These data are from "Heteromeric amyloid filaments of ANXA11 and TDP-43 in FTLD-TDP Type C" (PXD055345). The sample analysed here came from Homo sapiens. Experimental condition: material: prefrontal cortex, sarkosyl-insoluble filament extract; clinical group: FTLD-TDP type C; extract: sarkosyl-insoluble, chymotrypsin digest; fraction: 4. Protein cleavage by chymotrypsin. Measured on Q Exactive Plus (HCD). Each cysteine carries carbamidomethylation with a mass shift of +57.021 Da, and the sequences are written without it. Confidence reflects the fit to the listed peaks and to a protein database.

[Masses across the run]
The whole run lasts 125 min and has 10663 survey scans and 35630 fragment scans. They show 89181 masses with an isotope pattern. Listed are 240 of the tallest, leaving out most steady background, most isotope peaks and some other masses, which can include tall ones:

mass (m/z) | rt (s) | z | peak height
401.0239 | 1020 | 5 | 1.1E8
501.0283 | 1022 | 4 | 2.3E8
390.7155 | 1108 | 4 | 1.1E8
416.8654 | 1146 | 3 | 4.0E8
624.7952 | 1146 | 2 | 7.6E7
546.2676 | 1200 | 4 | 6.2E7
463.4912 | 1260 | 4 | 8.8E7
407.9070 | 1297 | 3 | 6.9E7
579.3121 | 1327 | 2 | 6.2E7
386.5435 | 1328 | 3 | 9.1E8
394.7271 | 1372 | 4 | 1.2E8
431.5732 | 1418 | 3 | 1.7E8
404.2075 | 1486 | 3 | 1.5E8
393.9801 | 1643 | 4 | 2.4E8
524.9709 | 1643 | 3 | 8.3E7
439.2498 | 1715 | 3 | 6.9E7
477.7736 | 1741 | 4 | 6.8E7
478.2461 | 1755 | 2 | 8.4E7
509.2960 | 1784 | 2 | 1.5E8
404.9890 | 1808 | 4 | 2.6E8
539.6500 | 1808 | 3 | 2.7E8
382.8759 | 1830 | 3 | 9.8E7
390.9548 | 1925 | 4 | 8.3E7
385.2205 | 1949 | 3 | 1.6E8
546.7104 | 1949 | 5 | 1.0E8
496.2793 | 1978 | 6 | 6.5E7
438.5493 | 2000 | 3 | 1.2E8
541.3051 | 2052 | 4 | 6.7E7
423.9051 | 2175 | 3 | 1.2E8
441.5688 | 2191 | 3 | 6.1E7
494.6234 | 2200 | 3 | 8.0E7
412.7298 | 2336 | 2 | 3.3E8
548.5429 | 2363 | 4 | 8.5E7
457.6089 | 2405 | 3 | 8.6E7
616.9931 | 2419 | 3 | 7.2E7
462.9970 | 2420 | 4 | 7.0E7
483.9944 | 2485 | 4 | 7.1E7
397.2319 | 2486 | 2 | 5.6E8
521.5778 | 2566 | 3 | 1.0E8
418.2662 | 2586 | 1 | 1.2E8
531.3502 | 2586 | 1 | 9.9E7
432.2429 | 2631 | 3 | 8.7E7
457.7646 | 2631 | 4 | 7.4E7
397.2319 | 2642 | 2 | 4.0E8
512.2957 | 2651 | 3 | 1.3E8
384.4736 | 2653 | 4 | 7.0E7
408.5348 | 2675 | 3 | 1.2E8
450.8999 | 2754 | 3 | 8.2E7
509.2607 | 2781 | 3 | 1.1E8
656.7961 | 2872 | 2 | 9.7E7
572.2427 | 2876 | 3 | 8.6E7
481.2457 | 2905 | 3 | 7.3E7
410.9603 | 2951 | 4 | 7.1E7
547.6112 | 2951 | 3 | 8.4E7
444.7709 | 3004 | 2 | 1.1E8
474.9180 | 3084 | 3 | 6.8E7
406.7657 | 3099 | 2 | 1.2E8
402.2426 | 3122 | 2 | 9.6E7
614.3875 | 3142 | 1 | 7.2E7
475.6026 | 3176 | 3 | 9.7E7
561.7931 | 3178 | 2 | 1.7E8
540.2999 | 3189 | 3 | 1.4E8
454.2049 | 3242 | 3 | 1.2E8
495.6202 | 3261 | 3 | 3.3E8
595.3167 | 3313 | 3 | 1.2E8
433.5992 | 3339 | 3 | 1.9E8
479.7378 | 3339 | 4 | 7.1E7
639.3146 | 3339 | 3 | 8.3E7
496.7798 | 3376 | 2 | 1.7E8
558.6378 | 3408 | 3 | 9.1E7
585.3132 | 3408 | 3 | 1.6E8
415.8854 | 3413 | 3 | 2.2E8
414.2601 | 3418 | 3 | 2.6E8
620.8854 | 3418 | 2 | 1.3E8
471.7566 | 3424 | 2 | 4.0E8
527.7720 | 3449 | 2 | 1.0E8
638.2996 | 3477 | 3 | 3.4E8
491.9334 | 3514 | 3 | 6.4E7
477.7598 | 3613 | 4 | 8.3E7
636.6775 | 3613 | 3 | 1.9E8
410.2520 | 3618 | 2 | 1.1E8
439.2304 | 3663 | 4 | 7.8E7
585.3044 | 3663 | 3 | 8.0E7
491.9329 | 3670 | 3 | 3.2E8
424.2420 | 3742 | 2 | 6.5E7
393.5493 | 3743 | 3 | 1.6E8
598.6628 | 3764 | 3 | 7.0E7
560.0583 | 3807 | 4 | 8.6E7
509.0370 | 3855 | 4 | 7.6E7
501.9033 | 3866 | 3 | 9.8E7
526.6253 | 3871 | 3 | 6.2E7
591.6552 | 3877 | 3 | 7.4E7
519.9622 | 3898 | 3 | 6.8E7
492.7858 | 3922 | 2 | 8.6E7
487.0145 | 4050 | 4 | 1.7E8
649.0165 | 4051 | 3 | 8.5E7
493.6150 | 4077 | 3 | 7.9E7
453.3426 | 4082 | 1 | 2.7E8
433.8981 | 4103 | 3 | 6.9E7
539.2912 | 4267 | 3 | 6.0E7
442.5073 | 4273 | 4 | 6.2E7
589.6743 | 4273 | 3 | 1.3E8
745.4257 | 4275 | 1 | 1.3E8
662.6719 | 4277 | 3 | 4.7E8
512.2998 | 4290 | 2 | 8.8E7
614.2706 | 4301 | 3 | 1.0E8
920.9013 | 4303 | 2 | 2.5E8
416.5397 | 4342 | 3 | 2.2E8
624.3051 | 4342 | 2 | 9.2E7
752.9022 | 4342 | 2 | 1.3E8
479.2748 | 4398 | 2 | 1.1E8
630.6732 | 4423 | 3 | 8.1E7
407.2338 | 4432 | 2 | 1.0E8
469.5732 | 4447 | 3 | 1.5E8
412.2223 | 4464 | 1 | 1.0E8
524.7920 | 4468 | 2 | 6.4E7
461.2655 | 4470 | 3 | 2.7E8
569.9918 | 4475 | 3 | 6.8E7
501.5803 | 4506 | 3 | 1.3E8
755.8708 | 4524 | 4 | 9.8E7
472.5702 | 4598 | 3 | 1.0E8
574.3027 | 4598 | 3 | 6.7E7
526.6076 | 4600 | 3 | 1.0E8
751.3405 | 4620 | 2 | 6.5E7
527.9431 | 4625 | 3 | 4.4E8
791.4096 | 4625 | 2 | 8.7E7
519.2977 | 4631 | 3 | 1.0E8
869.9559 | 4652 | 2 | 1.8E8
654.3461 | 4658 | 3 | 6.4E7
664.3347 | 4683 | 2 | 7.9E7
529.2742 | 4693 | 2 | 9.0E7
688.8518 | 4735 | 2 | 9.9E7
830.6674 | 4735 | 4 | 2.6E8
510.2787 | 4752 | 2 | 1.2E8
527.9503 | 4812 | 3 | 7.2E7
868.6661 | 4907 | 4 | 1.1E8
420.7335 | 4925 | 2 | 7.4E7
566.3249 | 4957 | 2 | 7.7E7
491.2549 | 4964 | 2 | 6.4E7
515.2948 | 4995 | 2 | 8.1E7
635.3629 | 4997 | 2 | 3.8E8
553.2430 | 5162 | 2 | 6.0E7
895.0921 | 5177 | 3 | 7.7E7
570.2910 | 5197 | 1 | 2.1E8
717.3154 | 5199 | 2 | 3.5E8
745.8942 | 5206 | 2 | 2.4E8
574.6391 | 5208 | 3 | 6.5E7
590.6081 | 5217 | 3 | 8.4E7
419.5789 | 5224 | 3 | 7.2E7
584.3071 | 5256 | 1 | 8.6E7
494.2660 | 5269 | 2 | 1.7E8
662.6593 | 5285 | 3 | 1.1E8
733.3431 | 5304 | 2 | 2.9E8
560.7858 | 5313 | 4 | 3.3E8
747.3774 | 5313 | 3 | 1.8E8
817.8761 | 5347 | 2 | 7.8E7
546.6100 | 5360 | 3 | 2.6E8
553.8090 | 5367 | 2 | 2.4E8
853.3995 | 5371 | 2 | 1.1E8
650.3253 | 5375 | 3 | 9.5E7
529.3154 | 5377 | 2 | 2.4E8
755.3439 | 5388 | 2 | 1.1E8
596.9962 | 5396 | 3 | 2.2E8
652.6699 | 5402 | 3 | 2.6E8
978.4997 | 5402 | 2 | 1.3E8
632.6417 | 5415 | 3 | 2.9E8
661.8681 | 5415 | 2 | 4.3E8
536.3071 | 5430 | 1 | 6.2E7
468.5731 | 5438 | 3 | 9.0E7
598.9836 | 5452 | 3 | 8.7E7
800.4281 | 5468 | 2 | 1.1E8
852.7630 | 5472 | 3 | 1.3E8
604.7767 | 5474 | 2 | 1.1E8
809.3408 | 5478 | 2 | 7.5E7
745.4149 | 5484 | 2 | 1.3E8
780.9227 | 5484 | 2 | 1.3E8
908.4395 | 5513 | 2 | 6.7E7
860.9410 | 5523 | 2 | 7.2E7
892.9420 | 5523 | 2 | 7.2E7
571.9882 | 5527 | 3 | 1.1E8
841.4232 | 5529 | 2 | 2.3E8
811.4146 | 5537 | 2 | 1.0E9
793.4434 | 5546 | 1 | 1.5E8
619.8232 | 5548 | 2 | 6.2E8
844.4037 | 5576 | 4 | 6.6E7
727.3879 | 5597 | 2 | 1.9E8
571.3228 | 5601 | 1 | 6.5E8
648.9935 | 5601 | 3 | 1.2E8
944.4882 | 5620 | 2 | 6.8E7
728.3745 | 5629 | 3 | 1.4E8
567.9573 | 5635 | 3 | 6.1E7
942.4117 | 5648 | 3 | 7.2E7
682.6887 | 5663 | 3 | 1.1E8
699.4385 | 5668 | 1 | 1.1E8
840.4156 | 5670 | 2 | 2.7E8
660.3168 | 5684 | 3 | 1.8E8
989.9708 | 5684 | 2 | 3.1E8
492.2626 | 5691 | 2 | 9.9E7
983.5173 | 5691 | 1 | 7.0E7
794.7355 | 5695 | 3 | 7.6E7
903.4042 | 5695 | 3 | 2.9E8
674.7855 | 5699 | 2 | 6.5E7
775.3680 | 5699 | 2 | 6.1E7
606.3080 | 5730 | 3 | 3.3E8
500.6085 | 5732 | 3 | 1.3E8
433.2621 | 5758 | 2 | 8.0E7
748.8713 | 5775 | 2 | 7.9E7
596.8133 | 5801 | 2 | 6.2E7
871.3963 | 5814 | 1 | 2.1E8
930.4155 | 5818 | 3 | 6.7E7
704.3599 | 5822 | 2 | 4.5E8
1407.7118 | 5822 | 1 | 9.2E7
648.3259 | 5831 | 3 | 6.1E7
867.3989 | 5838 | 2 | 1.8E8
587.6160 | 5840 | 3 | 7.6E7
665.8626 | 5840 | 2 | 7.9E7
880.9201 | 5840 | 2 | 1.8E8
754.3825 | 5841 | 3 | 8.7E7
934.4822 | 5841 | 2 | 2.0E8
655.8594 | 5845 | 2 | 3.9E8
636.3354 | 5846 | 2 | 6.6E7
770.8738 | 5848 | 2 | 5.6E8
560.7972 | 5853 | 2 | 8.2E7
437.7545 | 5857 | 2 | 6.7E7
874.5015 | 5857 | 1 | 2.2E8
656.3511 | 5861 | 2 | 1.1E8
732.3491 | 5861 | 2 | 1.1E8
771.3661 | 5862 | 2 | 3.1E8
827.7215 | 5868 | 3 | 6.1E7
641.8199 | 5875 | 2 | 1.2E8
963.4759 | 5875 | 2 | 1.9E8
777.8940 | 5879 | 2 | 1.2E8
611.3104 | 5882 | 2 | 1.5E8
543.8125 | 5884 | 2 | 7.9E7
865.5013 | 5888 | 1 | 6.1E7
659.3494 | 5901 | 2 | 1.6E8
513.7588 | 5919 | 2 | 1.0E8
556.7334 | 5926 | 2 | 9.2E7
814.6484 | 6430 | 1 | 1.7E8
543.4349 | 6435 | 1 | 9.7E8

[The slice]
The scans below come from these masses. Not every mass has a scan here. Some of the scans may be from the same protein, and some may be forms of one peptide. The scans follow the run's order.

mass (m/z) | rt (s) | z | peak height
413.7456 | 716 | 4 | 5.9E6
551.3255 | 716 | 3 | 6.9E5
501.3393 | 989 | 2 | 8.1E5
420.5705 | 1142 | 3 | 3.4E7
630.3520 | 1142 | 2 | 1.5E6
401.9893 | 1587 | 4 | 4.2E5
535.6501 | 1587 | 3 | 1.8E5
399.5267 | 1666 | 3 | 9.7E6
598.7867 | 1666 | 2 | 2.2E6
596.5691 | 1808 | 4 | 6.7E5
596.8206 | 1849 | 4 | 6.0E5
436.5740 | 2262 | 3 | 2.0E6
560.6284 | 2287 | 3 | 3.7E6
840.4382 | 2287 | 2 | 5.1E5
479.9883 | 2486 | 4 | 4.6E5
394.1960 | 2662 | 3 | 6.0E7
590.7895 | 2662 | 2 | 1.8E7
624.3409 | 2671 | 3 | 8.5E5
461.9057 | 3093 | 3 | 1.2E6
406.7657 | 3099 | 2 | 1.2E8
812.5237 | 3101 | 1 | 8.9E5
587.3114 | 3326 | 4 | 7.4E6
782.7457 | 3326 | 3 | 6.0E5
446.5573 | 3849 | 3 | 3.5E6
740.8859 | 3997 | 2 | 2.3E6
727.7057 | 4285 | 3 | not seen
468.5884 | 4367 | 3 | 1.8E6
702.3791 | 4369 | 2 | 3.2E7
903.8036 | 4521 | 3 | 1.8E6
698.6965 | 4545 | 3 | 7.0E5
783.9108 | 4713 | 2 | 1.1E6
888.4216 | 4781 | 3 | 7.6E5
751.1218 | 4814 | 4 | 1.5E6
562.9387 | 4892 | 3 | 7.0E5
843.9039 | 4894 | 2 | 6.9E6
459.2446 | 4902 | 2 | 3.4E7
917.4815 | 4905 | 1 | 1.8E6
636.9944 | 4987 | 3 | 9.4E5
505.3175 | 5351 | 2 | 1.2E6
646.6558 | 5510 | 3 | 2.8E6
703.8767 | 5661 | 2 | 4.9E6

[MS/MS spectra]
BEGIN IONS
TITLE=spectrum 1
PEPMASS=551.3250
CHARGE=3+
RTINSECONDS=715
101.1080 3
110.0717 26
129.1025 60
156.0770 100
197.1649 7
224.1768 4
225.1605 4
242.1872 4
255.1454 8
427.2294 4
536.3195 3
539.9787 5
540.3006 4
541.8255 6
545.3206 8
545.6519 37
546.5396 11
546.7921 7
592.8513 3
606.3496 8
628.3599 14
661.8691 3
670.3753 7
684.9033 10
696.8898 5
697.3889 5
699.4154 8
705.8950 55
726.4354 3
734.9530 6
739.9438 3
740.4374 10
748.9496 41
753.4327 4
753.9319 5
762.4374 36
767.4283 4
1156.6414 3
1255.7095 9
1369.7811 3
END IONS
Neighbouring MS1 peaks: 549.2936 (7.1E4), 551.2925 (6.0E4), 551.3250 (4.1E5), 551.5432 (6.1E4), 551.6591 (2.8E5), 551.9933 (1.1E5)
Leading candidate: KLAQESGRKKVTAVH
Match confidence: 99%
Fragment matches: 156.0770 (y1) | 705.8950 (y13++) | 748.9496 (b14++) | 545.6519 (prec-NH3+++) | 762.4374 (y14++) | 110.0717 (Imm-H) | 740.4374 (b14-NH3++) | 699.4154 (b13++) | 545.3206 (prec-H2O+++) | 255.1454 (y2) | 606.3496 (y11++) | 670.3753 (y12++) | 541.8255 (y10++) | 753.9319 (y14-H2O++ 13C) | 697.3889 (y13-H2O++ 13C) | 696.8898 (y13-H2O++) | 242.1872 (b2) | 225.1605 (b2-NH3) | 224.1768 (b2-H2O) | 427.2294 (y4) | 753.4327 (y14-H2O++) | 101.1080 (a1) | 739.9438 (b14-H2O++) | 661.8691 (y12-NH3++)

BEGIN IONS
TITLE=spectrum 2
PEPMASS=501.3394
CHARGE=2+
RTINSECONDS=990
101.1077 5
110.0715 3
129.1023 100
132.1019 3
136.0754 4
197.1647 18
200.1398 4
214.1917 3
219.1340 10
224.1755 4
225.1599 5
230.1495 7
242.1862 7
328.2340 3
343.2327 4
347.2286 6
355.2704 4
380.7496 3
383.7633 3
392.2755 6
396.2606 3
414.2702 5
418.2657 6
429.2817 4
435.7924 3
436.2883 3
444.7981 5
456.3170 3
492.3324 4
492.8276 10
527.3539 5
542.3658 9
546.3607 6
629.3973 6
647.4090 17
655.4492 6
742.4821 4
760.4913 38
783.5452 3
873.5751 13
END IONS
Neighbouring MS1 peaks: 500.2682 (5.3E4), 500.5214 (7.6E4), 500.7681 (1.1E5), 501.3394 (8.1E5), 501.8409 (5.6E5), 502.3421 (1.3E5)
Leading candidate: KIITKAKSL
Match confidence: 99%
Fragment matches: 760.4913 (y7) | 647.4090 (y6) | 873.5751 (y8) | 492.8276 (prec-NH3++) | 219.1340 (y2) | 242.1862 (b2) | 230.1495 (internal TK) | 629.3973 (y6-H2O) | 347.2286 (y3) | 546.3607 (y5) | 655.4492 (b6) | 418.2657 (y4) | 392.2755 (b7++) | 225.1599 (b2-NH3) | 101.1077 (a1) | 414.2702 (internal ITKA) | 742.4821 (y7-H2O) | 355.2704 (b3) | 492.3324 (prec-H2O++) | 224.1755 (b2-H2O) | 200.1398 (internal KA) | 429.2817 (internal TKAK) | 343.2327 (internal ITK) | 380.7496 (y7++) | 435.7924 (b8++) | 383.7633 (b7-NH3++) | 132.1019 (y1) | 783.5452 (b7) | 328.2340 (internal KAK) | 214.1917 (a2) | 456.3170 (b4)

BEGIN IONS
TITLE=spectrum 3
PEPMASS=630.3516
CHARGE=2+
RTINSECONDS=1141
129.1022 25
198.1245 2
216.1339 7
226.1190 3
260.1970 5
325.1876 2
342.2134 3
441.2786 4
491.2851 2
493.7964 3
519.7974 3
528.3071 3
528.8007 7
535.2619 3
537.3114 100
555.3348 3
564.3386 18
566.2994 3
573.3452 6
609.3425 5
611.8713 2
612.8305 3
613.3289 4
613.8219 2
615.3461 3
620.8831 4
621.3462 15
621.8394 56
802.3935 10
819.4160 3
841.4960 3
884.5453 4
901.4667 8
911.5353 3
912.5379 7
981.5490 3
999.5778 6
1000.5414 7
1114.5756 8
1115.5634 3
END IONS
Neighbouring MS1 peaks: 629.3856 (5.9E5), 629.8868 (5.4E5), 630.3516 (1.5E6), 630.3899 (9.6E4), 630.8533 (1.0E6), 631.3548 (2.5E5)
Leading candidate: KNVVGARRSSW
Match confidence: 99%
Fragment matches: 621.8394 (prec-NH3++) | 621.3462 (prec-H2O++) | 802.3935 (y7-NH3) | 1114.5756 (y10-NH3) | 901.4667 (y8-NH3) | 1000.5414 (y9-NH3) | 441.2786 (b4) | 566.2994 (y10++) | 528.3071 (b10++) | 342.2134 (b3) | 519.7974 (b10-NH3++) | 819.4160 (y7) | 226.1190 (b2-NH3) | 535.2619 (y4) | 325.1876 (b3-NH3)

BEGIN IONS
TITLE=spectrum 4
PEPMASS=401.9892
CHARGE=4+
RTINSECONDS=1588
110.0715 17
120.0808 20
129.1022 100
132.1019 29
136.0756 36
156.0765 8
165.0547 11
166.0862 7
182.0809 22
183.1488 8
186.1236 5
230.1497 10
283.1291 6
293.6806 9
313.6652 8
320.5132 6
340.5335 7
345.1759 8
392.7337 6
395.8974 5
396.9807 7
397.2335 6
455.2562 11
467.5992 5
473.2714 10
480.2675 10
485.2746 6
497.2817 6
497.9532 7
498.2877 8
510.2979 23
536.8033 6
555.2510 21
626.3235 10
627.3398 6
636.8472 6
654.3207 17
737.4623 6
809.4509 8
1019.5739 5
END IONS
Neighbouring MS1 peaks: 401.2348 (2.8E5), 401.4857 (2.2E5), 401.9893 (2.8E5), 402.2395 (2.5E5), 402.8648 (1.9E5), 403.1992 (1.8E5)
Leading candidate: IKTKDPIIREKTY
Match confidence: 99%
Fragment matches: 136.0756 (Imm-Y) | 510.2979 (y8++) | 182.0809 (y1) | 455.2562 (y11+++) | 473.2714 (internal KTKD) | 293.6806 (b5++) | 345.1759 (internal TKD) | 498.2877 (y12+++ 13C) | 809.4509 (y6) | 497.9532 (y12+++) | 340.5335 (y8+++) | 283.1291 (y2) | 737.4623 (internal PIIREK)

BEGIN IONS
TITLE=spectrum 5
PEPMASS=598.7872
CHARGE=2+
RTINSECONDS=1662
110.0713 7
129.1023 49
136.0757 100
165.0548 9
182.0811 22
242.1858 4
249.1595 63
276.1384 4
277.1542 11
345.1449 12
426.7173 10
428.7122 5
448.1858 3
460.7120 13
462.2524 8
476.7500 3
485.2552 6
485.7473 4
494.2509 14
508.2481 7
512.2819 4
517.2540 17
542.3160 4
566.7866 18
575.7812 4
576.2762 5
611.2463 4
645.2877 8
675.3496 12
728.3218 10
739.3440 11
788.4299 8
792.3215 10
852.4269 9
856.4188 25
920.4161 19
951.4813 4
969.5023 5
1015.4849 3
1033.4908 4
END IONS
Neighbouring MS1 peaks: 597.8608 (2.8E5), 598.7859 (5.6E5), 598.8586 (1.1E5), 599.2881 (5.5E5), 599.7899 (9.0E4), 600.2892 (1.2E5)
Leading candidate: YLKM(ox)KGDYY
Match confidence: 99%
Fragment matches: 136.0757 (Imm-Y) | 249.1595 (a2) | 856.4188 (y7-CH4SO) | 182.0811 (y1) | 920.4161 (y7) | 566.7866 (prec-CH4SO++) | 517.2540 (y8++) | 460.7120 (y7++) | 345.1449 (y2) | 277.1542 (b2) | 792.3215 (y6) | 426.7173 (b7++) | 728.3218 (y6-CH4SO) | 852.4269 (b7) | 645.2877 (y5) | 788.4299 (b7-CH4SO) | 508.2481 (b8++) | 485.2552 (y8-CH4SO++) | 428.7122 (y7-CH4SO++) | 969.5023 (y8-CH4SO) | 276.1384 (internal KM(ox)) | 1033.4908 (y8) | 242.1858 (internal LK) | 1015.4849 (b8) | 448.1858 (internal M(ox)KGD)

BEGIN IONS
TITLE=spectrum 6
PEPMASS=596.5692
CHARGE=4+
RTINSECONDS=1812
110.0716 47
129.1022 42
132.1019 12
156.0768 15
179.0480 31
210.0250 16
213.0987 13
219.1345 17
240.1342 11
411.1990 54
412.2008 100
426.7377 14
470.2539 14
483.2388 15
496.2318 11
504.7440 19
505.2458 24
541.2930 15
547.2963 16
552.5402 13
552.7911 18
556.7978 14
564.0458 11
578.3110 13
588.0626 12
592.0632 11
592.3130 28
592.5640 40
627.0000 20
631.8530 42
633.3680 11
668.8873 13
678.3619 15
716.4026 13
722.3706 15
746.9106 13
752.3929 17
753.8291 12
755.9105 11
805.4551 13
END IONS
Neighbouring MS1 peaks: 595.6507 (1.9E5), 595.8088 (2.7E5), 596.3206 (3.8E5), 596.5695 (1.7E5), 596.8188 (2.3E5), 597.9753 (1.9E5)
Leading candidate: KGNIETNHNLPPSHKSRNNIL
Match confidence: 90%
Fragment matches: 110.0716 (Imm-H) | 631.8530 (y11++) | 592.5640 (prec-NH3++++ 13C) | 592.3130 (prec-NH3++++) | 505.2458 (b9++ 13C) | 504.7440 (b9++) | 752.3929 (y20+++) | 547.2963 (internal PPSHK) | 716.4026 (y6) | 132.1019 (y1) | 496.2318 (b9-NH3++) | 592.0632 (prec-H2O++++)

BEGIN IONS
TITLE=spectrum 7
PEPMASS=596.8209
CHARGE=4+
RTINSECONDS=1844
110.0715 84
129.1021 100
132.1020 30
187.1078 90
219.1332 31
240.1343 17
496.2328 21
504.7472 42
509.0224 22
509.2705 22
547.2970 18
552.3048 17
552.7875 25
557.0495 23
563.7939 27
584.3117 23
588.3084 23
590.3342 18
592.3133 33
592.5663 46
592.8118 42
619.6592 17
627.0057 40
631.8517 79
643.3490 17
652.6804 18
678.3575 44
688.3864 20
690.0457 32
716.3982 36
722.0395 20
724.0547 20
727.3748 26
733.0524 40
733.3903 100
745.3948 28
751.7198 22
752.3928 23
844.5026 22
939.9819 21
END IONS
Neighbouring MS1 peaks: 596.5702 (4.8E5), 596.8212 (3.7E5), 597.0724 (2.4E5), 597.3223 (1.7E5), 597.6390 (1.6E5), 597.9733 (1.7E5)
Leading candidate: KGNIETNHNLPPSHKSRNNIL with an M+1 precursor
Match confidence: 90%
Fragment matches: 733.3903 (y19+++) | 110.0715 (Imm-H) | 631.8517 (y11++) | 592.5663 (prec-NH3++++ 13C) | 592.8118 (prec-NH3++++ 13C2) | 504.7472 (b9++) | 716.3982 (y6) | 592.3133 (prec-NH3++++) | 132.1020 (y1) | 752.3928 (y20+++) | 844.5026 (y7) | 496.2328 (b9-NH3++) | 688.3864 (y12++) | 547.2970 (internal PPSHK) | 643.3490 (b6)

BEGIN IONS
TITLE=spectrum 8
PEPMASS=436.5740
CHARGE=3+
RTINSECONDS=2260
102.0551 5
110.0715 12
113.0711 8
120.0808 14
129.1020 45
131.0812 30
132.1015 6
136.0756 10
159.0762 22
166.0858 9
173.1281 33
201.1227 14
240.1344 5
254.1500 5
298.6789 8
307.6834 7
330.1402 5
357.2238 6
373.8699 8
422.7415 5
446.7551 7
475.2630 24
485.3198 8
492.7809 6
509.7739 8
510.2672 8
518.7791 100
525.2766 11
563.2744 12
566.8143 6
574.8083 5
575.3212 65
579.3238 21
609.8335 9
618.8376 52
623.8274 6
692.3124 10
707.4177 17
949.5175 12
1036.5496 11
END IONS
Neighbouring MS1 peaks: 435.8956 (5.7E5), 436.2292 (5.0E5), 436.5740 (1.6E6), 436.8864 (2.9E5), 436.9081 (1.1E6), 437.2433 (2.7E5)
Leading candidate: ASLSGGQKSRVAF
Match confidence: 99%
Fragment matches: 518.7791 (y10++) | 575.3212 (y11++) | 618.8376 (y12++) | 173.1281 (internal SL-CO) | 131.0812 (a2) | 475.2630 (y9++) | 159.0762 (b2) | 579.3238 (y5) | 707.4177 (y6) | 120.0808 (Imm-F) | 201.1227 (internal SL) | 949.5175 (y9) | 1036.5496 (y10) | 609.8335 (y12-H2O++) | 166.0858 (y1) | 510.2672 (y10-NH3++) | 509.7739 (y10-H2O++) | 446.7551 (y8++) | 254.1500 (b3-H2O) | 330.1402 (internal SGGQ)

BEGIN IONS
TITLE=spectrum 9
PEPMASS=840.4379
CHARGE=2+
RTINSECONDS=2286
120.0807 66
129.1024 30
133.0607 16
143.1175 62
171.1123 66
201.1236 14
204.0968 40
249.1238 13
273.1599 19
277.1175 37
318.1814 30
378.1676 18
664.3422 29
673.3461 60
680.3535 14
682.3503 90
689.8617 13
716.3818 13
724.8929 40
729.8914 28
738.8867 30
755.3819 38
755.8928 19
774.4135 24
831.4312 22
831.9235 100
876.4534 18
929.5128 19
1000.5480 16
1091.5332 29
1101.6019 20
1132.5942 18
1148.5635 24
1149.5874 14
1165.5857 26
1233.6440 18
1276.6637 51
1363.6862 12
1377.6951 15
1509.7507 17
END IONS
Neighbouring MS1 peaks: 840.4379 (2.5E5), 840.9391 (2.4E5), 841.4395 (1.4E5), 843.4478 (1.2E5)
Leading candidate: AVFETATRNTGKSIAN
Match confidence: 99%
Fragment matches: 831.9235 (prec-NH3++) | 682.3503 (b13++) | 171.1123 (b2) | 120.0807 (Imm-F) | 143.1175 (a2) | 673.3461 (y7-NH3) | 1276.6637 (b12) | 204.0968 (y2) | 755.3819 (y14++) | 277.1175 (internal FE) | 738.8867 (b14++) | 318.1814 (b3) | 1091.5332 (b10) | 729.8914 (b14-H2O++) | 774.4135 (b15++) | 1148.5635 (b11) | 831.4312 (prec-H2O++) | 1132.5942 (y11) | 876.4534 (b8) | 1233.6440 (y12) | 1509.7507 (y14) | 133.0607 (y1) | 201.1236 (internal SI) | 249.1238 (internal FE-CO) | 1363.6862 (b13)

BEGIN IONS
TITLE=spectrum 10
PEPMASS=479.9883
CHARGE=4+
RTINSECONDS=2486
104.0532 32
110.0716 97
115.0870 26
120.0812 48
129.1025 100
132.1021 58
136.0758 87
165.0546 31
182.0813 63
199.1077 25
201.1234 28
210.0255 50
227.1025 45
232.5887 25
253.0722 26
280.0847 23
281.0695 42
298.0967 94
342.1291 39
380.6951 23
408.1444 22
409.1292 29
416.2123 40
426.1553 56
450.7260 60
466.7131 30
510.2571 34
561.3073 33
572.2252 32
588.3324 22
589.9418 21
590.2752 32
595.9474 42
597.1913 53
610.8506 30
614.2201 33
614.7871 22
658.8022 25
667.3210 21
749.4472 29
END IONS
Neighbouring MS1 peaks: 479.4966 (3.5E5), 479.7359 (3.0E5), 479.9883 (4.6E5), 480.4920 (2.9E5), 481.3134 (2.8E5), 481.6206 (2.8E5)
Leading candidate: not identified

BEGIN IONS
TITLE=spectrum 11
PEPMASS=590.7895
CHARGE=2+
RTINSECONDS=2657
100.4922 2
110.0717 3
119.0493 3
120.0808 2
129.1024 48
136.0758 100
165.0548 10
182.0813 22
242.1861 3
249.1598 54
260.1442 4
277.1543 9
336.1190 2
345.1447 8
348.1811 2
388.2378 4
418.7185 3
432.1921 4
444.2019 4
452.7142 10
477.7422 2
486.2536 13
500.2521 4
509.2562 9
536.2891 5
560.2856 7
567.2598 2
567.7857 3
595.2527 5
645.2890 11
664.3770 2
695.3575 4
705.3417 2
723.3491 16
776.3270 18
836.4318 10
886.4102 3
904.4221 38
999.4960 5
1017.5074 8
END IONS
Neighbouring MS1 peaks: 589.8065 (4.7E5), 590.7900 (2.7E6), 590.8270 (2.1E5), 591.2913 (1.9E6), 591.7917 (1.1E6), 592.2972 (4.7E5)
Against scan 5, the neutral mass is about 16.00 Da lighter. Shared peaks include scan 5's b2, y1, y2 and y5. Moved by the same mass, divided by the ion's charge: that scan's b7 to 836.4318, b7++ to 418.7185, b8 to 999.4960, b8++ to 500.2521, y6 to 776.3270.
Leading candidate: YLKMKGDYY
Match confidence: 99%
Fragment matches: 136.0758 (Imm-Y) | 249.1598 (a2) | 904.4221 (y7) | 182.0813 (y1) | 776.3270 (y6) | 645.2890 (y5) | 836.4318 (b7) | 452.7142 (y7++) | 277.1543 (b2) | 509.2562 (y8++) | 1017.5074 (y8) | 345.1447 (y2) | 999.4960 (b8) | 536.2891 (b4) | 444.2019 (y7-NH3++) | 388.2378 (internal KMK) | 432.1921 (internal MKGD) | 260.1442 (internal KM) | 500.2521 (b8++) | 242.1861 (internal LK) | 418.7185 (b7++) | 886.4102 (y7-H2O) | 336.1190 (internal GDY)

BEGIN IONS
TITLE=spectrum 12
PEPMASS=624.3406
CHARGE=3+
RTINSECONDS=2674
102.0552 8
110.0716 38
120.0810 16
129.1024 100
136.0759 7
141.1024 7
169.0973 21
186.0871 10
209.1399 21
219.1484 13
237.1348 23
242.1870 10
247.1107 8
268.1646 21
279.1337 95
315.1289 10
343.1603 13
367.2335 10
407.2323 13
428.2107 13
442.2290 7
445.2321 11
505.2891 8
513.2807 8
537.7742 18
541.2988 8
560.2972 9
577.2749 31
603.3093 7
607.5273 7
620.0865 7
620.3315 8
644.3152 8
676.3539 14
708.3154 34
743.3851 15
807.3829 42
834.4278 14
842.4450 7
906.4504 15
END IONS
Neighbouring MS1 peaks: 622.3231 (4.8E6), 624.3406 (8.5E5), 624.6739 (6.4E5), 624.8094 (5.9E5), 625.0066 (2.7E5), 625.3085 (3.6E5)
Leading candidate: HVTKQTTQINAELKPY
Match confidence: 90%
Fragment matches: 279.1337 (y2) | 110.0716 (Imm-H) | 237.1348 (b2) | 209.1399 (a2) | 676.3539 (b12++) | 834.4278 (y7) | 407.2323 (y3) | 315.1289 (internal NAE) | 102.0552 (Imm-E) | 136.0759 (Imm-Y) | 603.3093 (b11-NH3++)

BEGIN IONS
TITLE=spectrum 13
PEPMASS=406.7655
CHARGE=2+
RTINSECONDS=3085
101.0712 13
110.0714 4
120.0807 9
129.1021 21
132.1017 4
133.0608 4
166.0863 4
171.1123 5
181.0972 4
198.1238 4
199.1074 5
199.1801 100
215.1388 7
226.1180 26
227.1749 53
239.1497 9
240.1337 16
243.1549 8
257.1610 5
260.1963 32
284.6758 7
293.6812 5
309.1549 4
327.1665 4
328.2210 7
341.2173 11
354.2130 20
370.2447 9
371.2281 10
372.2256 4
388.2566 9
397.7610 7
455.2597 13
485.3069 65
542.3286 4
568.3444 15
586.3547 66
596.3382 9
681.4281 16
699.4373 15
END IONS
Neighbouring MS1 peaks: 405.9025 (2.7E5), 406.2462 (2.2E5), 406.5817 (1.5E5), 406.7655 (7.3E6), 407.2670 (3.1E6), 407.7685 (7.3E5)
Leading candidate: ILTPQKL
Match confidence: 90%
Fragment matches: 199.1801 (a2) | 586.3547 (y5) | 485.3069 (y4) | 227.1749 (b2) | 260.1963 (y2) | 226.1180 (internal PQ) | 354.2130 (internal PQK) | 681.4281 (b6) | 568.3444 (y5-H2O) | 699.4373 (y6) | 455.2597 (internal TPQK) | 101.0712 (Imm-Q) | 341.2173 (b6++) | 371.2281 (y3-NH3) | 388.2566 (y3) | 370.2447 (y3-H2O) | 243.1549 (y4++) | 215.1388 (internal LT) | 397.7610 (prec-H2O++) | 328.2210 (b3) | 284.6758 (y5-H2O++) | 293.6812 (y5++) | 171.1123 (internal TP-CO) | 257.1610 (internal QK) | 199.1074 (internal TP) | 132.1017 (y1) | 309.1549 (internal TPQ-H2O) | 181.0972 (internal TP-H2O) | 327.1665 (internal TPQ) | 198.1238 (internal PQ-CO)

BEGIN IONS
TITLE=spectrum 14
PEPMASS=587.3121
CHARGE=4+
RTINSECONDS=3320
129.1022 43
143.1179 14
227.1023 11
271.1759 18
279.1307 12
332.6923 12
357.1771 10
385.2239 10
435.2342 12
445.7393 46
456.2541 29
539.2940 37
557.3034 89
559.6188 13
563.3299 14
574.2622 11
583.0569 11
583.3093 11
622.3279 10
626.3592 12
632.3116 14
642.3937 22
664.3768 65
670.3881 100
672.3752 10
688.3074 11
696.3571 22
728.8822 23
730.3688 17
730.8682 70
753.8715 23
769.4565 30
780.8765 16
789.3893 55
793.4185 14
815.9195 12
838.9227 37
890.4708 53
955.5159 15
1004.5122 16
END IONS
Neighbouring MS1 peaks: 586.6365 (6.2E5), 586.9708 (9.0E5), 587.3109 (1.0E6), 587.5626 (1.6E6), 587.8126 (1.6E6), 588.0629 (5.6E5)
Leading candidate: RDIATIVADKCVNPETKRPY
Match confidence: 99%
Fragment matches: 670.3881 (b6) | 557.3034 (b5) | 664.3768 (y5) | 789.3893 (y13++) | 890.4708 (y7) | 445.7393 (y7++) | 838.9227 (y14++) | 539.2940 (b5-H2O) | 769.4565 (b7) | 456.2541 (b4) | 753.8715 (y12++) | 728.8822 (b13++) | 642.3937 (a6) | 696.3571 (y11++) | 780.8765 (y13-NH3++) | 1004.5122 (y8) | 955.5159 (b9) | 563.3299 (y4) | 632.3116 (y10++) | 793.4185 (y6) | 559.6188 (y14+++) | 279.1307 (y2) | 435.2342 (y3) | 332.6923 (y5++) | 227.1023 (internal PE) | 583.0569 (prec-NH3++++) | 583.3093 (prec-NH3++++ 13C) | 622.3279 (b11++)

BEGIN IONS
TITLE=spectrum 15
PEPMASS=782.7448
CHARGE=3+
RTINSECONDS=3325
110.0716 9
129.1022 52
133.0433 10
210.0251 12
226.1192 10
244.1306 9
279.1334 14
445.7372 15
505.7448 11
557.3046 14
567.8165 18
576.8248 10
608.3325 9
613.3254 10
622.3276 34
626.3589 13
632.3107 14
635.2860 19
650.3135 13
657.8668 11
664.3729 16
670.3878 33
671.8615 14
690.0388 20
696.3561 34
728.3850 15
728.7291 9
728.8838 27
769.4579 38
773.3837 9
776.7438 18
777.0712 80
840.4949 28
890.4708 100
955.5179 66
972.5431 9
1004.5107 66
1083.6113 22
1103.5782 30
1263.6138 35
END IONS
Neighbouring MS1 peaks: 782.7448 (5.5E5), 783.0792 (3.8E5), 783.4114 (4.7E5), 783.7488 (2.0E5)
The same neutral mass as scan 14, in a different charge state and at about the same time. The peaks in common include scan 14's b13++, y2, y5, y7, y7++, y8, y10++ and y11++.
Leading candidate: RDIATIVADKCVNPETKRPY
Match confidence: 99%
Fragment matches: 890.4708 (y7) | 777.0712 (prec-NH3+++) | 1004.5107 (y8) | 955.5179 (b9) | 769.4579 (b7) | 1263.6138 (y10) | 622.3276 (b11++) | 696.3561 (y11++) | 670.3878 (b6) | 1103.5782 (y9) | 840.4949 (b8) | 728.8838 (b13++) | 1083.6113 (b10) | 776.7438 (prec-H2O+++) | 664.3729 (y5) | 445.7372 (y7++) | 671.8615 (b12++) | 557.3046 (b5) | 632.3107 (y10++) | 279.1334 (y2) | 133.0433 (Imm-C(cam)) | 613.3254 (b11-H2O++) | 244.1306 (internal DK)

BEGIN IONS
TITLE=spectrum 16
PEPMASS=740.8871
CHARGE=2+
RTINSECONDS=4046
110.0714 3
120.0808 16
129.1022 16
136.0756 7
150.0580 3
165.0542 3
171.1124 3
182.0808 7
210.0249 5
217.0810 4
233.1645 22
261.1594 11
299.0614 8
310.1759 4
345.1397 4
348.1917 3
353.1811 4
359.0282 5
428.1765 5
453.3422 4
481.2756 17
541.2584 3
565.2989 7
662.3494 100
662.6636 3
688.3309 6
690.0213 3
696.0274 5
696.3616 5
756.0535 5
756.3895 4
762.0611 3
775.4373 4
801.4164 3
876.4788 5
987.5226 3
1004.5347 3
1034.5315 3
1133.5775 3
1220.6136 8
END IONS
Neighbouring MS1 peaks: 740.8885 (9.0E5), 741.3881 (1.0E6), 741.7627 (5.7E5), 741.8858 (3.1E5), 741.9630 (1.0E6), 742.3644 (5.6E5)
Leading candidate: IFSEQTIPPSAKY
Match confidence: 99%
Fragment matches: 662.3494 (y6) | 233.1645 (a2) | 481.2756 (internal PPSAK) | 120.0808 (Imm-F) | 261.1594 (b2) | 1220.6136 (y11) | 182.0808 (y1) | 136.0756 (Imm-Y) | 565.2989 (y5) | 688.3309 (b6-H2O) | 876.4788 (y8) | 217.0810 (internal SE) | 775.4373 (y7) | 353.1811 (internal PPSA) | 310.1759 (y2) | 345.1397 (internal SEQ) | 348.1917 (b3) | 801.4164 (b7-H2O) | 1004.5347 (y9) | 1133.5775 (y10)

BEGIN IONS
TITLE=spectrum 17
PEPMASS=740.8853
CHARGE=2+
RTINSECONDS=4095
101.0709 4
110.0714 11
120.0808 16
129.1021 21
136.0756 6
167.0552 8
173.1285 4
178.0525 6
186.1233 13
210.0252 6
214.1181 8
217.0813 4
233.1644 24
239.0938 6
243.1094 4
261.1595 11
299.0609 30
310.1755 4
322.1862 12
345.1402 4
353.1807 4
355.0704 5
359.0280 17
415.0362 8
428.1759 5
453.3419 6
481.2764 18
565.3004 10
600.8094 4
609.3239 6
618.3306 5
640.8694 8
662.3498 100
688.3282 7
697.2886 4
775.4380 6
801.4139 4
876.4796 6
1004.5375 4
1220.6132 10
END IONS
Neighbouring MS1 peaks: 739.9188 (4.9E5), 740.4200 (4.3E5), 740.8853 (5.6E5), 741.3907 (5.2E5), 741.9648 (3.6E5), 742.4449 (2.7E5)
Same precursor as scan 16. The peaks in common include that scan's b2, y2, y5, y6, y7, y8, y9 and y11.
Leading candidate: IFSEQTIPPSAKY
Match confidence: 99%
Fragment matches: 662.3498 (y6) | 233.1644 (a2) | 481.2764 (internal PPSAK) | 120.0808 (Imm-F) | 261.1595 (b2) | 565.3004 (y5) | 1220.6132 (y11) | 688.3282 (b6-H2O) | 136.0756 (Imm-Y) | 775.4380 (y7) | 876.4796 (y8) | 801.4139 (b7-H2O) | 353.1807 (internal PPSA) | 1004.5375 (y9) | 310.1755 (y2) | 217.0813 (internal SE) | 345.1402 (internal SEQ) | 101.0709 (Imm-Q)

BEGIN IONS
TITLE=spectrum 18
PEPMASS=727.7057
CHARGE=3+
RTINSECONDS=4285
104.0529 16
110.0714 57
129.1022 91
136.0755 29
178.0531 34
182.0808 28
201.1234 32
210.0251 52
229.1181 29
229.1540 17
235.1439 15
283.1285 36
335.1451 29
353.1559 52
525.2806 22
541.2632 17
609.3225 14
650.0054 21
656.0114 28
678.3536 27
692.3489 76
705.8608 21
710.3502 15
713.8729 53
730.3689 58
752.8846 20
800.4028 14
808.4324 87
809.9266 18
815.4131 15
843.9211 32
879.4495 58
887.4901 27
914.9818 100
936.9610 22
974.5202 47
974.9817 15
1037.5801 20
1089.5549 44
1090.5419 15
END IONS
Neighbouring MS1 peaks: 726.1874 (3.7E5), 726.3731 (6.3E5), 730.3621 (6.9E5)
Leading candidate: SQHPNIVGMKDSGGDVTRIGL
Match confidence: 90%
Fragment matches: 914.9818 (y18++) | 110.0714 (Imm-H) | 353.1559 (b3) | 974.5202 (y10) | 1089.5549 (y11) | 335.1451 (b3-H2O) | 656.0114 (y19+++) | 887.4901 (y9) | 752.8846 (y15++) | 104.0529 (Imm-M) | 815.4131 (b8-H2O) | 974.9817 (y19-NH3++) | 609.3225 (y12++)

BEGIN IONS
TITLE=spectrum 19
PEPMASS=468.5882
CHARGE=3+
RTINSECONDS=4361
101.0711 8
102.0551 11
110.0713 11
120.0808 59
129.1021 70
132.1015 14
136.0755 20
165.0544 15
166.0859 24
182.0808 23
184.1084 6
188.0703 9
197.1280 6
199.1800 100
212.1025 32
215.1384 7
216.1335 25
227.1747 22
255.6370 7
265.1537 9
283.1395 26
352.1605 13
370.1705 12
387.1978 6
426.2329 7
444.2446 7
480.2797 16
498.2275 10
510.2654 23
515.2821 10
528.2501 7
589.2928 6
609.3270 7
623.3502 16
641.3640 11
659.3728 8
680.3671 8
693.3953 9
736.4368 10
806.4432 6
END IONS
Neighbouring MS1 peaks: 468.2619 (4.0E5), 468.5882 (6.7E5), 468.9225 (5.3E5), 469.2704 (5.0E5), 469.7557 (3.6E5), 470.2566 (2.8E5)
Leading candidate: LIPNASQAESKVF
Match confidence: 95%
Fragment matches: 199.1800 (a2) | 120.0808 (Imm-F) | 283.1395 (internal PNA) | 166.0859 (y1) | 227.1747 (b2) | 480.2797 (y4) | 370.1705 (internal PNAS) | 102.0551 (Imm-E) | 498.2275 (internal PNASQ) | 265.1537 (y2) | 101.0711 (Imm-Q) | 609.3270 (y5) | 444.2446 (internal ESKV) | 197.1280 (y3++) | 589.2928 (y11++)

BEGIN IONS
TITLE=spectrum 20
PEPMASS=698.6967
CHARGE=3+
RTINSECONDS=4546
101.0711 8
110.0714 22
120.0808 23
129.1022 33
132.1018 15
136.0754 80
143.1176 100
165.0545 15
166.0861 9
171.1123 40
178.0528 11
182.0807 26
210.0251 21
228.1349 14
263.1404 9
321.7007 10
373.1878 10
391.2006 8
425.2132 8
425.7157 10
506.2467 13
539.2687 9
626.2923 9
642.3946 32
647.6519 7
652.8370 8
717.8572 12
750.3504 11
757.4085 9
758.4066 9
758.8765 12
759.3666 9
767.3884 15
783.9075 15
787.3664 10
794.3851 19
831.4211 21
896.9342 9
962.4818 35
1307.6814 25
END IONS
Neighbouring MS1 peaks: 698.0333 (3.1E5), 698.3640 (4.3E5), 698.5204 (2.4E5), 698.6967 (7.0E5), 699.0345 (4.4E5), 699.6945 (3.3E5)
Leading candidate: AVGGSGVSATPAQRDHLVQML
Match confidence: 90%
Fragment matches: 143.1176 (a2) | 171.1123 (b2) | 962.4818 (y19++) | 1307.6814 (y11) | 110.0714 (Imm-H) | 794.3851 (b17-NH3++) | 783.9075 (y14++) | 132.1018 (y1) | 228.1349 (b3) | 373.1878 (y3-H2O) | 263.1404 (y2) | 101.0711 (Imm-Q) | 391.2006 (y3)

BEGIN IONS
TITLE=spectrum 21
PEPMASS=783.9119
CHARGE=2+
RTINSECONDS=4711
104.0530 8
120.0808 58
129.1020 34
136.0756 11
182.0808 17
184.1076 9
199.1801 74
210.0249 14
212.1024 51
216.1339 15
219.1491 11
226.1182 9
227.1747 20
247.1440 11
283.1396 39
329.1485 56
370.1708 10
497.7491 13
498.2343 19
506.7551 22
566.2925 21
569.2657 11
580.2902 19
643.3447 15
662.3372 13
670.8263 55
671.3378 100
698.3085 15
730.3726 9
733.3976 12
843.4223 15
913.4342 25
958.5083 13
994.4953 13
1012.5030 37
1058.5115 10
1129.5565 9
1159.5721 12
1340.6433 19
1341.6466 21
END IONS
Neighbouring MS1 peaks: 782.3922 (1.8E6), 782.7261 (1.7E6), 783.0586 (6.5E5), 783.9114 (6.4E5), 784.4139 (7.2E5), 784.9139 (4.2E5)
Against scan 19, this peptide measures about 163.07 Da heavier. Shared peaks include scan 19's b2. Moved by the same mass, divided by the ion's charge: that scan's y1 to 329.1485 (y2 here), y4 to 643.3447 (y5 here), y11++ to 670.8263 (y12++ here).
Leading candidate: LIPNASQAESKVFY
Match confidence: 99%
Fragment matches: 199.1801 (a2) | 120.0808 (Imm-F) | 329.1485 (y2) | 670.8263 (y12++) | 283.1396 (internal PNA) | 1341.6466 (y12 13C) | 227.1747 (b2) | 1340.6433 (y12) | 182.0808 (y1) | 843.4223 (y7) | 643.3447 (y5) | 136.0756 (Imm-Y) | 569.2657 (internal PNASQA) | 1058.5115 (y9) | 370.1708 (internal PNAS) | 1129.5565 (y10)

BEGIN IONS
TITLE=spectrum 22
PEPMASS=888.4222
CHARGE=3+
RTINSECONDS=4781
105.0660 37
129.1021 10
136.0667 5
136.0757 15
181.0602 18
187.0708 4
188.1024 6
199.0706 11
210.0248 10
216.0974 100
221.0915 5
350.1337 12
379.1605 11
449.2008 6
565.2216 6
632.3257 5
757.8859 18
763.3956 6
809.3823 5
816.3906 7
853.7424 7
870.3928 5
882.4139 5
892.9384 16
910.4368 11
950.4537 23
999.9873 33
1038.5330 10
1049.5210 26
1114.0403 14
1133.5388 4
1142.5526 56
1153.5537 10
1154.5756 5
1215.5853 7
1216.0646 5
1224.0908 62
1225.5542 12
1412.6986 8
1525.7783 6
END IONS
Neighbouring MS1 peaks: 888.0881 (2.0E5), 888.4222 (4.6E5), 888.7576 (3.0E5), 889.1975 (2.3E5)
Leading candidate: SQYGEVVDCVIMKDKTTNQSRGF with an M+1 precursor
Match confidence: 99%
Fragment matches: 216.0974 (b2) | 1224.0908 (y21++) | 999.9873 (y17++) | 1049.5210 (y18++) | 950.4537 (y16++) | 892.9384 (y15++) | 136.0757 (Imm-Y) | 1114.0403 (y19++) | 350.1337 (internal YGE) | 199.0706 (b2-NH3) | 379.1605 (b3) | 910.4368 (y8) | 1153.5537 (y10) | 1038.5330 (y9) | 1412.6986 (y12) | 1215.5853 (y21-NH3++) | 816.3906 (y21+++) | 1525.7783 (y13) | 188.1024 (a2) | 763.3956 (y13++) | 565.2216 (b5) | 449.2008 (internal YGEV) | 809.3823 (y7) | 632.3257 (y11-H2O++) | 882.4139 (prec-NH3+++) | 221.0915 (internal YG) | 187.0708 (internal GE) | 1133.5388 (b20-H2O++)

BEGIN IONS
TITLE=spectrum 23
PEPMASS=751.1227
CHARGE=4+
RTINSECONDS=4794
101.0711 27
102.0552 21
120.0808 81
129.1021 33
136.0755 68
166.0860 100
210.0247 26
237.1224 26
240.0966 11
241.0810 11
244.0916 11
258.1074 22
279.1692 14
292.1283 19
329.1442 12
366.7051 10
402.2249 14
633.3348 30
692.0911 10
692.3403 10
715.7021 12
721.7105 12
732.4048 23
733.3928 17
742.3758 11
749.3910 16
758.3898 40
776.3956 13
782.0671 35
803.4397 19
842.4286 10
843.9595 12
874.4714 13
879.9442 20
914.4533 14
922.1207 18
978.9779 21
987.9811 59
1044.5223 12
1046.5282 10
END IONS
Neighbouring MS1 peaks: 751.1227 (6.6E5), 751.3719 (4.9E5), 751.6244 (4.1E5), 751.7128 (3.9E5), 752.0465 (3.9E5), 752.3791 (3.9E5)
Leading candidate: RYLAEVAAGDDKKGIVDQSQQAYQEAF with an M+1 precursor
Match confidence: 90%
Fragment matches: 166.0860 (y1) | 120.0808 (Imm-F) | 136.0755 (Imm-Y) | 758.3898 (b21+++) | 782.0671 (b22+++) | 633.3348 (b5) | 101.0711 (Imm-Q) | 237.1224 (y2) | 732.4048 (b6) | 258.1074 (internal QE) | 102.0552 (Imm-E) | 803.4397 (b7) | 292.1283 (internal YQ) | 922.1207 (b25+++) | 402.2249 (b7++) | 874.4714 (b8) | 715.7021 (b20+++) | 843.9595 (b16++) | 329.1442 (internal QEA) | 240.0966 (internal QE-H2O) | 244.0916 (internal DQ) | 1046.5282 (b10) | 366.7051 (b6++)

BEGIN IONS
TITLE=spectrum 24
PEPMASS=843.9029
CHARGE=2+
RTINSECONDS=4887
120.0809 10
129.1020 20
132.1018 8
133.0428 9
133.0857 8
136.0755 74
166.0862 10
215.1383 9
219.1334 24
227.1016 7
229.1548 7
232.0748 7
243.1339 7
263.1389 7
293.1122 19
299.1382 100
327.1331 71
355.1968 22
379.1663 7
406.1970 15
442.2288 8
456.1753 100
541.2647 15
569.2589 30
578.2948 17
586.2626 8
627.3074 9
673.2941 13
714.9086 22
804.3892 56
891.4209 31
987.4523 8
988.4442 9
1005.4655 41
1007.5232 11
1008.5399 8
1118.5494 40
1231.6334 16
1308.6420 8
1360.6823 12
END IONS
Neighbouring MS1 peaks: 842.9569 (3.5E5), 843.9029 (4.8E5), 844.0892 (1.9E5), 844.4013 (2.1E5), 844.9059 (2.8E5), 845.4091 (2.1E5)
Leading candidate: YYEILNSPEKACSL
Match confidence: 99%
Fragment matches: 456.1753 (b3) | 299.1382 (a2) | 136.0755 (Imm-Y) | 327.1331 (b2) | 804.3892 (y7) | 1005.4655 (y9) | 1118.5494 (y10) | 891.4209 (y8) | 569.2589 (b4) | 219.1334 (y2) | 355.1968 (internal PEK) | 293.1122 (internal YE) | 578.2948 (y5) | 1231.6334 (y11) | 406.1970 (internal YEI) | 541.2647 (a4) | 673.2941 (internal PEKACS) | 1360.6823 (y12) | 133.0428 (Imm-C(cam)) | 988.4442 (y9-NH3) | 215.1383 (internal EI-CO) | 586.2626 (internal PEKAC) | 1308.6420 (b11) | 442.2288 (internal SPEK) | 987.4523 (y9-H2O) | 132.1018 (y1) | 379.1663 (y3) | 227.1016 (internal PE) | 243.1339 (internal EI) | 232.0748 (internal AC)

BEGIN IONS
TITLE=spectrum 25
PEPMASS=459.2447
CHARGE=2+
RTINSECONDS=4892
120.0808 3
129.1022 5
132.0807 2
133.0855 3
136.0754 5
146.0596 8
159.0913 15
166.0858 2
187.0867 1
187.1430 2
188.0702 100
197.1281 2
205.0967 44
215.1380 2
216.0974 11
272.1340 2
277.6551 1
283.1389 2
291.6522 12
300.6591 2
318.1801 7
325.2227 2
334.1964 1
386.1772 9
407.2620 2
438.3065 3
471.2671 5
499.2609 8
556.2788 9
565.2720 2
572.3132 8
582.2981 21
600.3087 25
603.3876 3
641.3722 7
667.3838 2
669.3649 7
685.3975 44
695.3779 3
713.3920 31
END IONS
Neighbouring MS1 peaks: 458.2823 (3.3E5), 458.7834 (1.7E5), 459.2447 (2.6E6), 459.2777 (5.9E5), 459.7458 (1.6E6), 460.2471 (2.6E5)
Leading candidate: RDNLTLW
Match confidence: 90%
Fragment matches: 205.0967 (y1) | 685.3975 (a6) | 713.3920 (b6) | 600.3087 (b5) | 582.2981 (b5-H2O) | 159.0913 (Imm-W) | 291.6522 (b5-H2O++) | 386.1772 (b3) | 572.3132 (a5) | 499.2609 (b4) | 318.1801 (y2) | 471.2671 (a4) | 695.3779 (b6-H2O) | 187.1430 (internal LT-CO) | 197.1281 (internal LT-H2O) | 272.1340 (b2) | 215.1380 (internal LT) | 300.6591 (b5++) | 187.0867 (y1-H2O)

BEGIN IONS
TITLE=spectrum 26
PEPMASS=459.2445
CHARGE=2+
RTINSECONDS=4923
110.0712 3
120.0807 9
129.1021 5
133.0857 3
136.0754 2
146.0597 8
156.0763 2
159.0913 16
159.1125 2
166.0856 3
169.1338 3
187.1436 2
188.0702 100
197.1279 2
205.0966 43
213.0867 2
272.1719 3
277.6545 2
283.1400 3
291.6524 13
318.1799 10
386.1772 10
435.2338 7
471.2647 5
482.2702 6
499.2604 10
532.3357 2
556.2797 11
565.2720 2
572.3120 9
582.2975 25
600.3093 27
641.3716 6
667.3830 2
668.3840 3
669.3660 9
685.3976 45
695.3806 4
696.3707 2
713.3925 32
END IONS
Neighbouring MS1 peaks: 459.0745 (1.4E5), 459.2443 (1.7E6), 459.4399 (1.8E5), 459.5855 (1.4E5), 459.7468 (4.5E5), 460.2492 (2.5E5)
Same precursor as scan 25. Recurring here: scan 25's b3, b4, b5, b6, y1 and y2.
Leading candidate: RDNLTLW
Match confidence: 85%
Other possibilities: anything else, probability 15%
Fragment matches: 685.3976 (a6) | 205.0966 (y1) | 713.3925 (b6) | 600.3093 (b5) | 582.2975 (b5-H2O) | 159.0913 (Imm-W) | 291.6524 (b5-H2O++) | 499.2604 (b4) | 318.1799 (y2) | 386.1772 (b3) | 572.3120 (a5) | 471.2647 (a4) | 695.3806 (b6-H2O) | 696.3707 (b6-NH3)

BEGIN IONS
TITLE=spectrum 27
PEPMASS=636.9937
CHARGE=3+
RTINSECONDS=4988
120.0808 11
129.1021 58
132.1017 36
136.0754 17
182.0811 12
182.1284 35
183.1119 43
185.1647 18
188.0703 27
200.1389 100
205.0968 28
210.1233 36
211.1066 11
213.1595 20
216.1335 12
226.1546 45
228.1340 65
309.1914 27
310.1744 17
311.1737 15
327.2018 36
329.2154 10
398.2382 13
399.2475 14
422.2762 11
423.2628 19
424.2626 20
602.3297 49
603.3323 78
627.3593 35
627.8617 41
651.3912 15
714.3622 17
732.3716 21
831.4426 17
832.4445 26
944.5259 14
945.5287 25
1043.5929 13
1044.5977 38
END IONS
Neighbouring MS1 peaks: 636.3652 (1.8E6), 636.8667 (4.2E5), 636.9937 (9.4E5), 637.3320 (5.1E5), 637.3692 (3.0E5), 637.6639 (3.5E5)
Leading candidate: no confident match

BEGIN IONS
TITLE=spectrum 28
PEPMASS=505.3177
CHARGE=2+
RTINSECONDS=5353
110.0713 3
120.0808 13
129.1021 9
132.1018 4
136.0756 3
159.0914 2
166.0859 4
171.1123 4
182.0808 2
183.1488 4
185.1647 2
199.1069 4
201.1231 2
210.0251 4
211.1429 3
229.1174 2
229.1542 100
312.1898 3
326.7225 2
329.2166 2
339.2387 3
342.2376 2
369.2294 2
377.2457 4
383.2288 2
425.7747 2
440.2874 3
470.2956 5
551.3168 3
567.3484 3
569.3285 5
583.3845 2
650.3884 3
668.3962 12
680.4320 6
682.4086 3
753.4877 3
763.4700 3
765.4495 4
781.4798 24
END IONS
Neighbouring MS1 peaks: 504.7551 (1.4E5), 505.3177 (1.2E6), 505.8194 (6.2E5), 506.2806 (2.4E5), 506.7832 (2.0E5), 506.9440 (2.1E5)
Leading candidate: TPLKEVLPL
Match confidence: 99%
Fragment matches: 229.1542 (y2) | 781.4798 (b7) | 668.3962 (b6) | 680.4320 (y6-H2O) | 470.2956 (internal LKEV) | 569.3285 (b5) | 199.1069 (b2) | 171.1123 (a2) | 132.1018 (y1) | 763.4700 (b7-H2O) | 440.2874 (b4) | 339.2387 (internal PLK) | 650.3884 (b6-H2O) | 551.3168 (b5-H2O) | 211.1429 (y2-H2O) | 753.4877 (a7) | 312.1898 (b3) | 567.3484 (internal PLKEV) | 342.2376 (y3) | 201.1231 (internal EV-CO) | 229.1174 (internal EV)

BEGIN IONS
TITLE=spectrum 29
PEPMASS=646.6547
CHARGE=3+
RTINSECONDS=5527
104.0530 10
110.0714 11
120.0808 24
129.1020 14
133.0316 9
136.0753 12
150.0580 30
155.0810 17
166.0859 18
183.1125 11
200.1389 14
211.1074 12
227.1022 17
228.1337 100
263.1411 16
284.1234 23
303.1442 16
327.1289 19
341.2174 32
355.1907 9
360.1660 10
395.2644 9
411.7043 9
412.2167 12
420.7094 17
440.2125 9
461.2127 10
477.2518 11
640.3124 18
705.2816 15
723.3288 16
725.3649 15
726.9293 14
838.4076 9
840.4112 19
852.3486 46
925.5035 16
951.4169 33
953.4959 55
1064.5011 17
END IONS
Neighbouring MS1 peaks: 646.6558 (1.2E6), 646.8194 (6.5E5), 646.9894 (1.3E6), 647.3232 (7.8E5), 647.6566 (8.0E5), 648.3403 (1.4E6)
Leading candidate: GGRHTVTMIPGDGIGPELM
Match confidence: 90%
Fragment matches: 228.1337 (internal GIG) | 953.4959 (b9) | 150.0580 (y1) | 284.1234 (internal GPE) | 327.1289 (internal PGDG) | 840.4112 (b8) | 640.3124 (b13++) | 420.7094 (b8++) | 263.1411 (y2) | 925.5035 (a9) | 725.3649 (b15++) | 477.2518 (b9++) | 110.0714 (Imm-H) | 104.0530 (Imm-M) | 440.2125 (internal PGDGI) | 355.1907 (b7++) | 411.7043 (b8-H2O++) | 838.4076 (b17++)

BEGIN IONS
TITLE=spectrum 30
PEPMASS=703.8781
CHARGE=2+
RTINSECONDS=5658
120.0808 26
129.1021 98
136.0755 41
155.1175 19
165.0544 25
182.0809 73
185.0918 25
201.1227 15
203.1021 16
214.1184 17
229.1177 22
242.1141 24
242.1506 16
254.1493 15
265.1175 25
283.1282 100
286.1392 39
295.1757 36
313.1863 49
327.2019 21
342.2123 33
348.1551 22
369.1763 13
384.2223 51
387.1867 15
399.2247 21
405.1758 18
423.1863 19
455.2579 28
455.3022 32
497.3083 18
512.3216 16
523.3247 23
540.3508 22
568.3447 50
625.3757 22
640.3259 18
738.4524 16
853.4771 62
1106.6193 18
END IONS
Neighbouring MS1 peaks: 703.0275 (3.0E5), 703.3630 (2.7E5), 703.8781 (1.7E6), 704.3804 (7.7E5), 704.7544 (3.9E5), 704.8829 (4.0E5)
Leading candidate: (ac)-AKAAAIGIDLGTTY
Match confidence: 99%
Fragment matches: 283.1282 (y2) | 182.0809 (y1) | 853.4771 (b9) | 384.2223 (b4) | 568.3447 (b6) | 313.1863 (b3) | 136.0755 (Imm-Y) | 286.1392 (internal GID) | 295.1757 (b3-H2O) | 342.2123 (internal KAAA) | 455.2579 (b5) | 185.0918 (internal TT-H2O) | 265.1175 (y2-H2O) | 540.3508 (a6) | 229.1177 (internal ID) | 399.2247 (internal IGID) | 327.2019 (internal AAAI) | 423.1863 (y4-H2O) | 1106.6193 (b12-H2O) | 214.1184 (internal AAA) | 738.4524 (b8) | 242.1506 (b2) | 203.1021 (internal TT) | 201.1227 (internal ID-CO) | 387.1867 (internal DLGT)

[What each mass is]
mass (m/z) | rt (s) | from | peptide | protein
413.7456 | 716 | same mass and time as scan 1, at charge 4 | KLAQESGRKKVTAVH | IDH3G
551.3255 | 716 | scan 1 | KLAQESGRKKVTAVH | IDH3G
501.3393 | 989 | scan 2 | KIITKAKSL | IDH3G
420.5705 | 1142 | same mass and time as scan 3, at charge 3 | KNVVGARRSSW | YWHAZ (or a close relative)
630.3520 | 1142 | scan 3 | KNVVGARRSSW | YWHAZ (or a close relative)
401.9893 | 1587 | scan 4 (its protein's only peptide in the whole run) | IKTKDPIIREKTY | ARMCX1 (rests on one peptide)
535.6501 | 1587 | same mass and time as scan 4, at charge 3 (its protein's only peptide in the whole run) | IKTKDPIIREKTY | ARMCX1 (rests on one peptide)
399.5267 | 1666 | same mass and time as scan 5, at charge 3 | YLKM(ox)KGDYY | YWHAZ (or a close relative)
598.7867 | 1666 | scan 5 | YLKM(ox)KGDYY | YWHAZ (or a close relative)
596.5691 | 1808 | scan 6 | KGNIETNHNLPPSHKSRNNIL | IDH3G
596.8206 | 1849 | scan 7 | KGNIETNHNLPPSHKSRNNIL with an M+1 precursor | IDH3G
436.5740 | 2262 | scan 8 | ASLSGGQKSRVAF | ABCF3
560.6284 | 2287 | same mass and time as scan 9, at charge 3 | AVFETATRNTGKSIAN | IDH3G
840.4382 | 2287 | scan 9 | AVFETATRNTGKSIAN | IDH3G
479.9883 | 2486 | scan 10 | unknown | -
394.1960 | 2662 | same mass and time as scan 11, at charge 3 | YLKMKGDYY | YWHAZ (or a close relative)
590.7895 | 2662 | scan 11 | YLKMKGDYY | YWHAZ (or a close relative)
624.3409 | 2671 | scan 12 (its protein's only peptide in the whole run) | HVTKQTTQINAELKPY | OXNAD1 (rests on one peptide)
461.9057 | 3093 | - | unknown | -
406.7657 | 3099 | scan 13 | ILTPQKL | -
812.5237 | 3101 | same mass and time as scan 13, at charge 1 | ILTPQKL | -
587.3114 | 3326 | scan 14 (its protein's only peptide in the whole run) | RDIATIVADKCVNPETKRPY | SBDS (rests on one peptide)
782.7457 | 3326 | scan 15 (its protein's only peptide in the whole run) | RDIATIVADKCVNPETKRPY | SBDS (rests on one peptide)
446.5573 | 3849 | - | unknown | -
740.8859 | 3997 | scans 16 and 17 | IFSEQTIPPSAKY | IDH3G
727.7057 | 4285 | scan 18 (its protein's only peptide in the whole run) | SQHPNIVGMKDSGGDVTRIGL | HOGA1 (rests on one peptide)
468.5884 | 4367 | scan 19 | LIPNASQAESKVF | YWHAZ
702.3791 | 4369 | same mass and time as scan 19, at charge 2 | LIPNASQAESKVF | YWHAZ
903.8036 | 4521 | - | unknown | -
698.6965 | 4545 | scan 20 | AVGGSGVSATPAQRDHLVQML | NLRX1
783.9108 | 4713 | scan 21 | LIPNASQAESKVFY | YWHAZ
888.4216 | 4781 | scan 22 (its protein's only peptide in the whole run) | SQYGEVVDCVIMKDKTTNQSRGF with an M+1 precursor | DAZAP1 (rests on one peptide)
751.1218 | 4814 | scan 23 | RYLAEVAAGDDKKGIVDQSQQAYQEAF with an M+1 precursor | YWHAZ
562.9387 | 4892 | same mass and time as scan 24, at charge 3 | YYEILNSPEKACSL | YWHAZ (or a close relative)
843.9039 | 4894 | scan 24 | YYEILNSPEKACSL | YWHAZ (or a close relative)
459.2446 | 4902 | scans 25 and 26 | RDNLTLW | YWHAZ (or a close relative)
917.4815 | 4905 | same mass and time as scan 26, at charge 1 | RDNLTLW | YWHAZ (or a close relative)
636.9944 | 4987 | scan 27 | unknown | -
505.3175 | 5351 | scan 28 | TPLKEVLPL | NLRX1
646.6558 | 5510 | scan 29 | GGRHTVTMIPGDGIGPELM | IDH3G
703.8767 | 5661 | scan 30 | (ac)-AKAAAIGIDLGTTY | HSPA1A

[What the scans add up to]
- Scans 1, 2, 6, 7, 9, 16, 17 and 29: 6 peptides of Isocitrate dehydrogenase [NAD] subunit gamma, mitochondrial (IDH3G, P51553). These scans cover residues 39-70, 115-135, 190-198, 206-220 and 304-319 of its 393 residues.
- Scans 3, 5, 11, 19, 21, 23, 24, 25 and 26: 7 peptides of 14-3-3 protein zeta/delta (YWHAZ, P63104). These scans cover residues 49-59, 105-153, 178-191 and 222-228 of its 245 residues. 4 of the peptides could also come from a close relative.
- Scans 20 and 28: 2 peptides of NLR family member X1 (NLRX1, Q86UT6). These scans cover residues 221-229 and 334-354 of its 975 residues.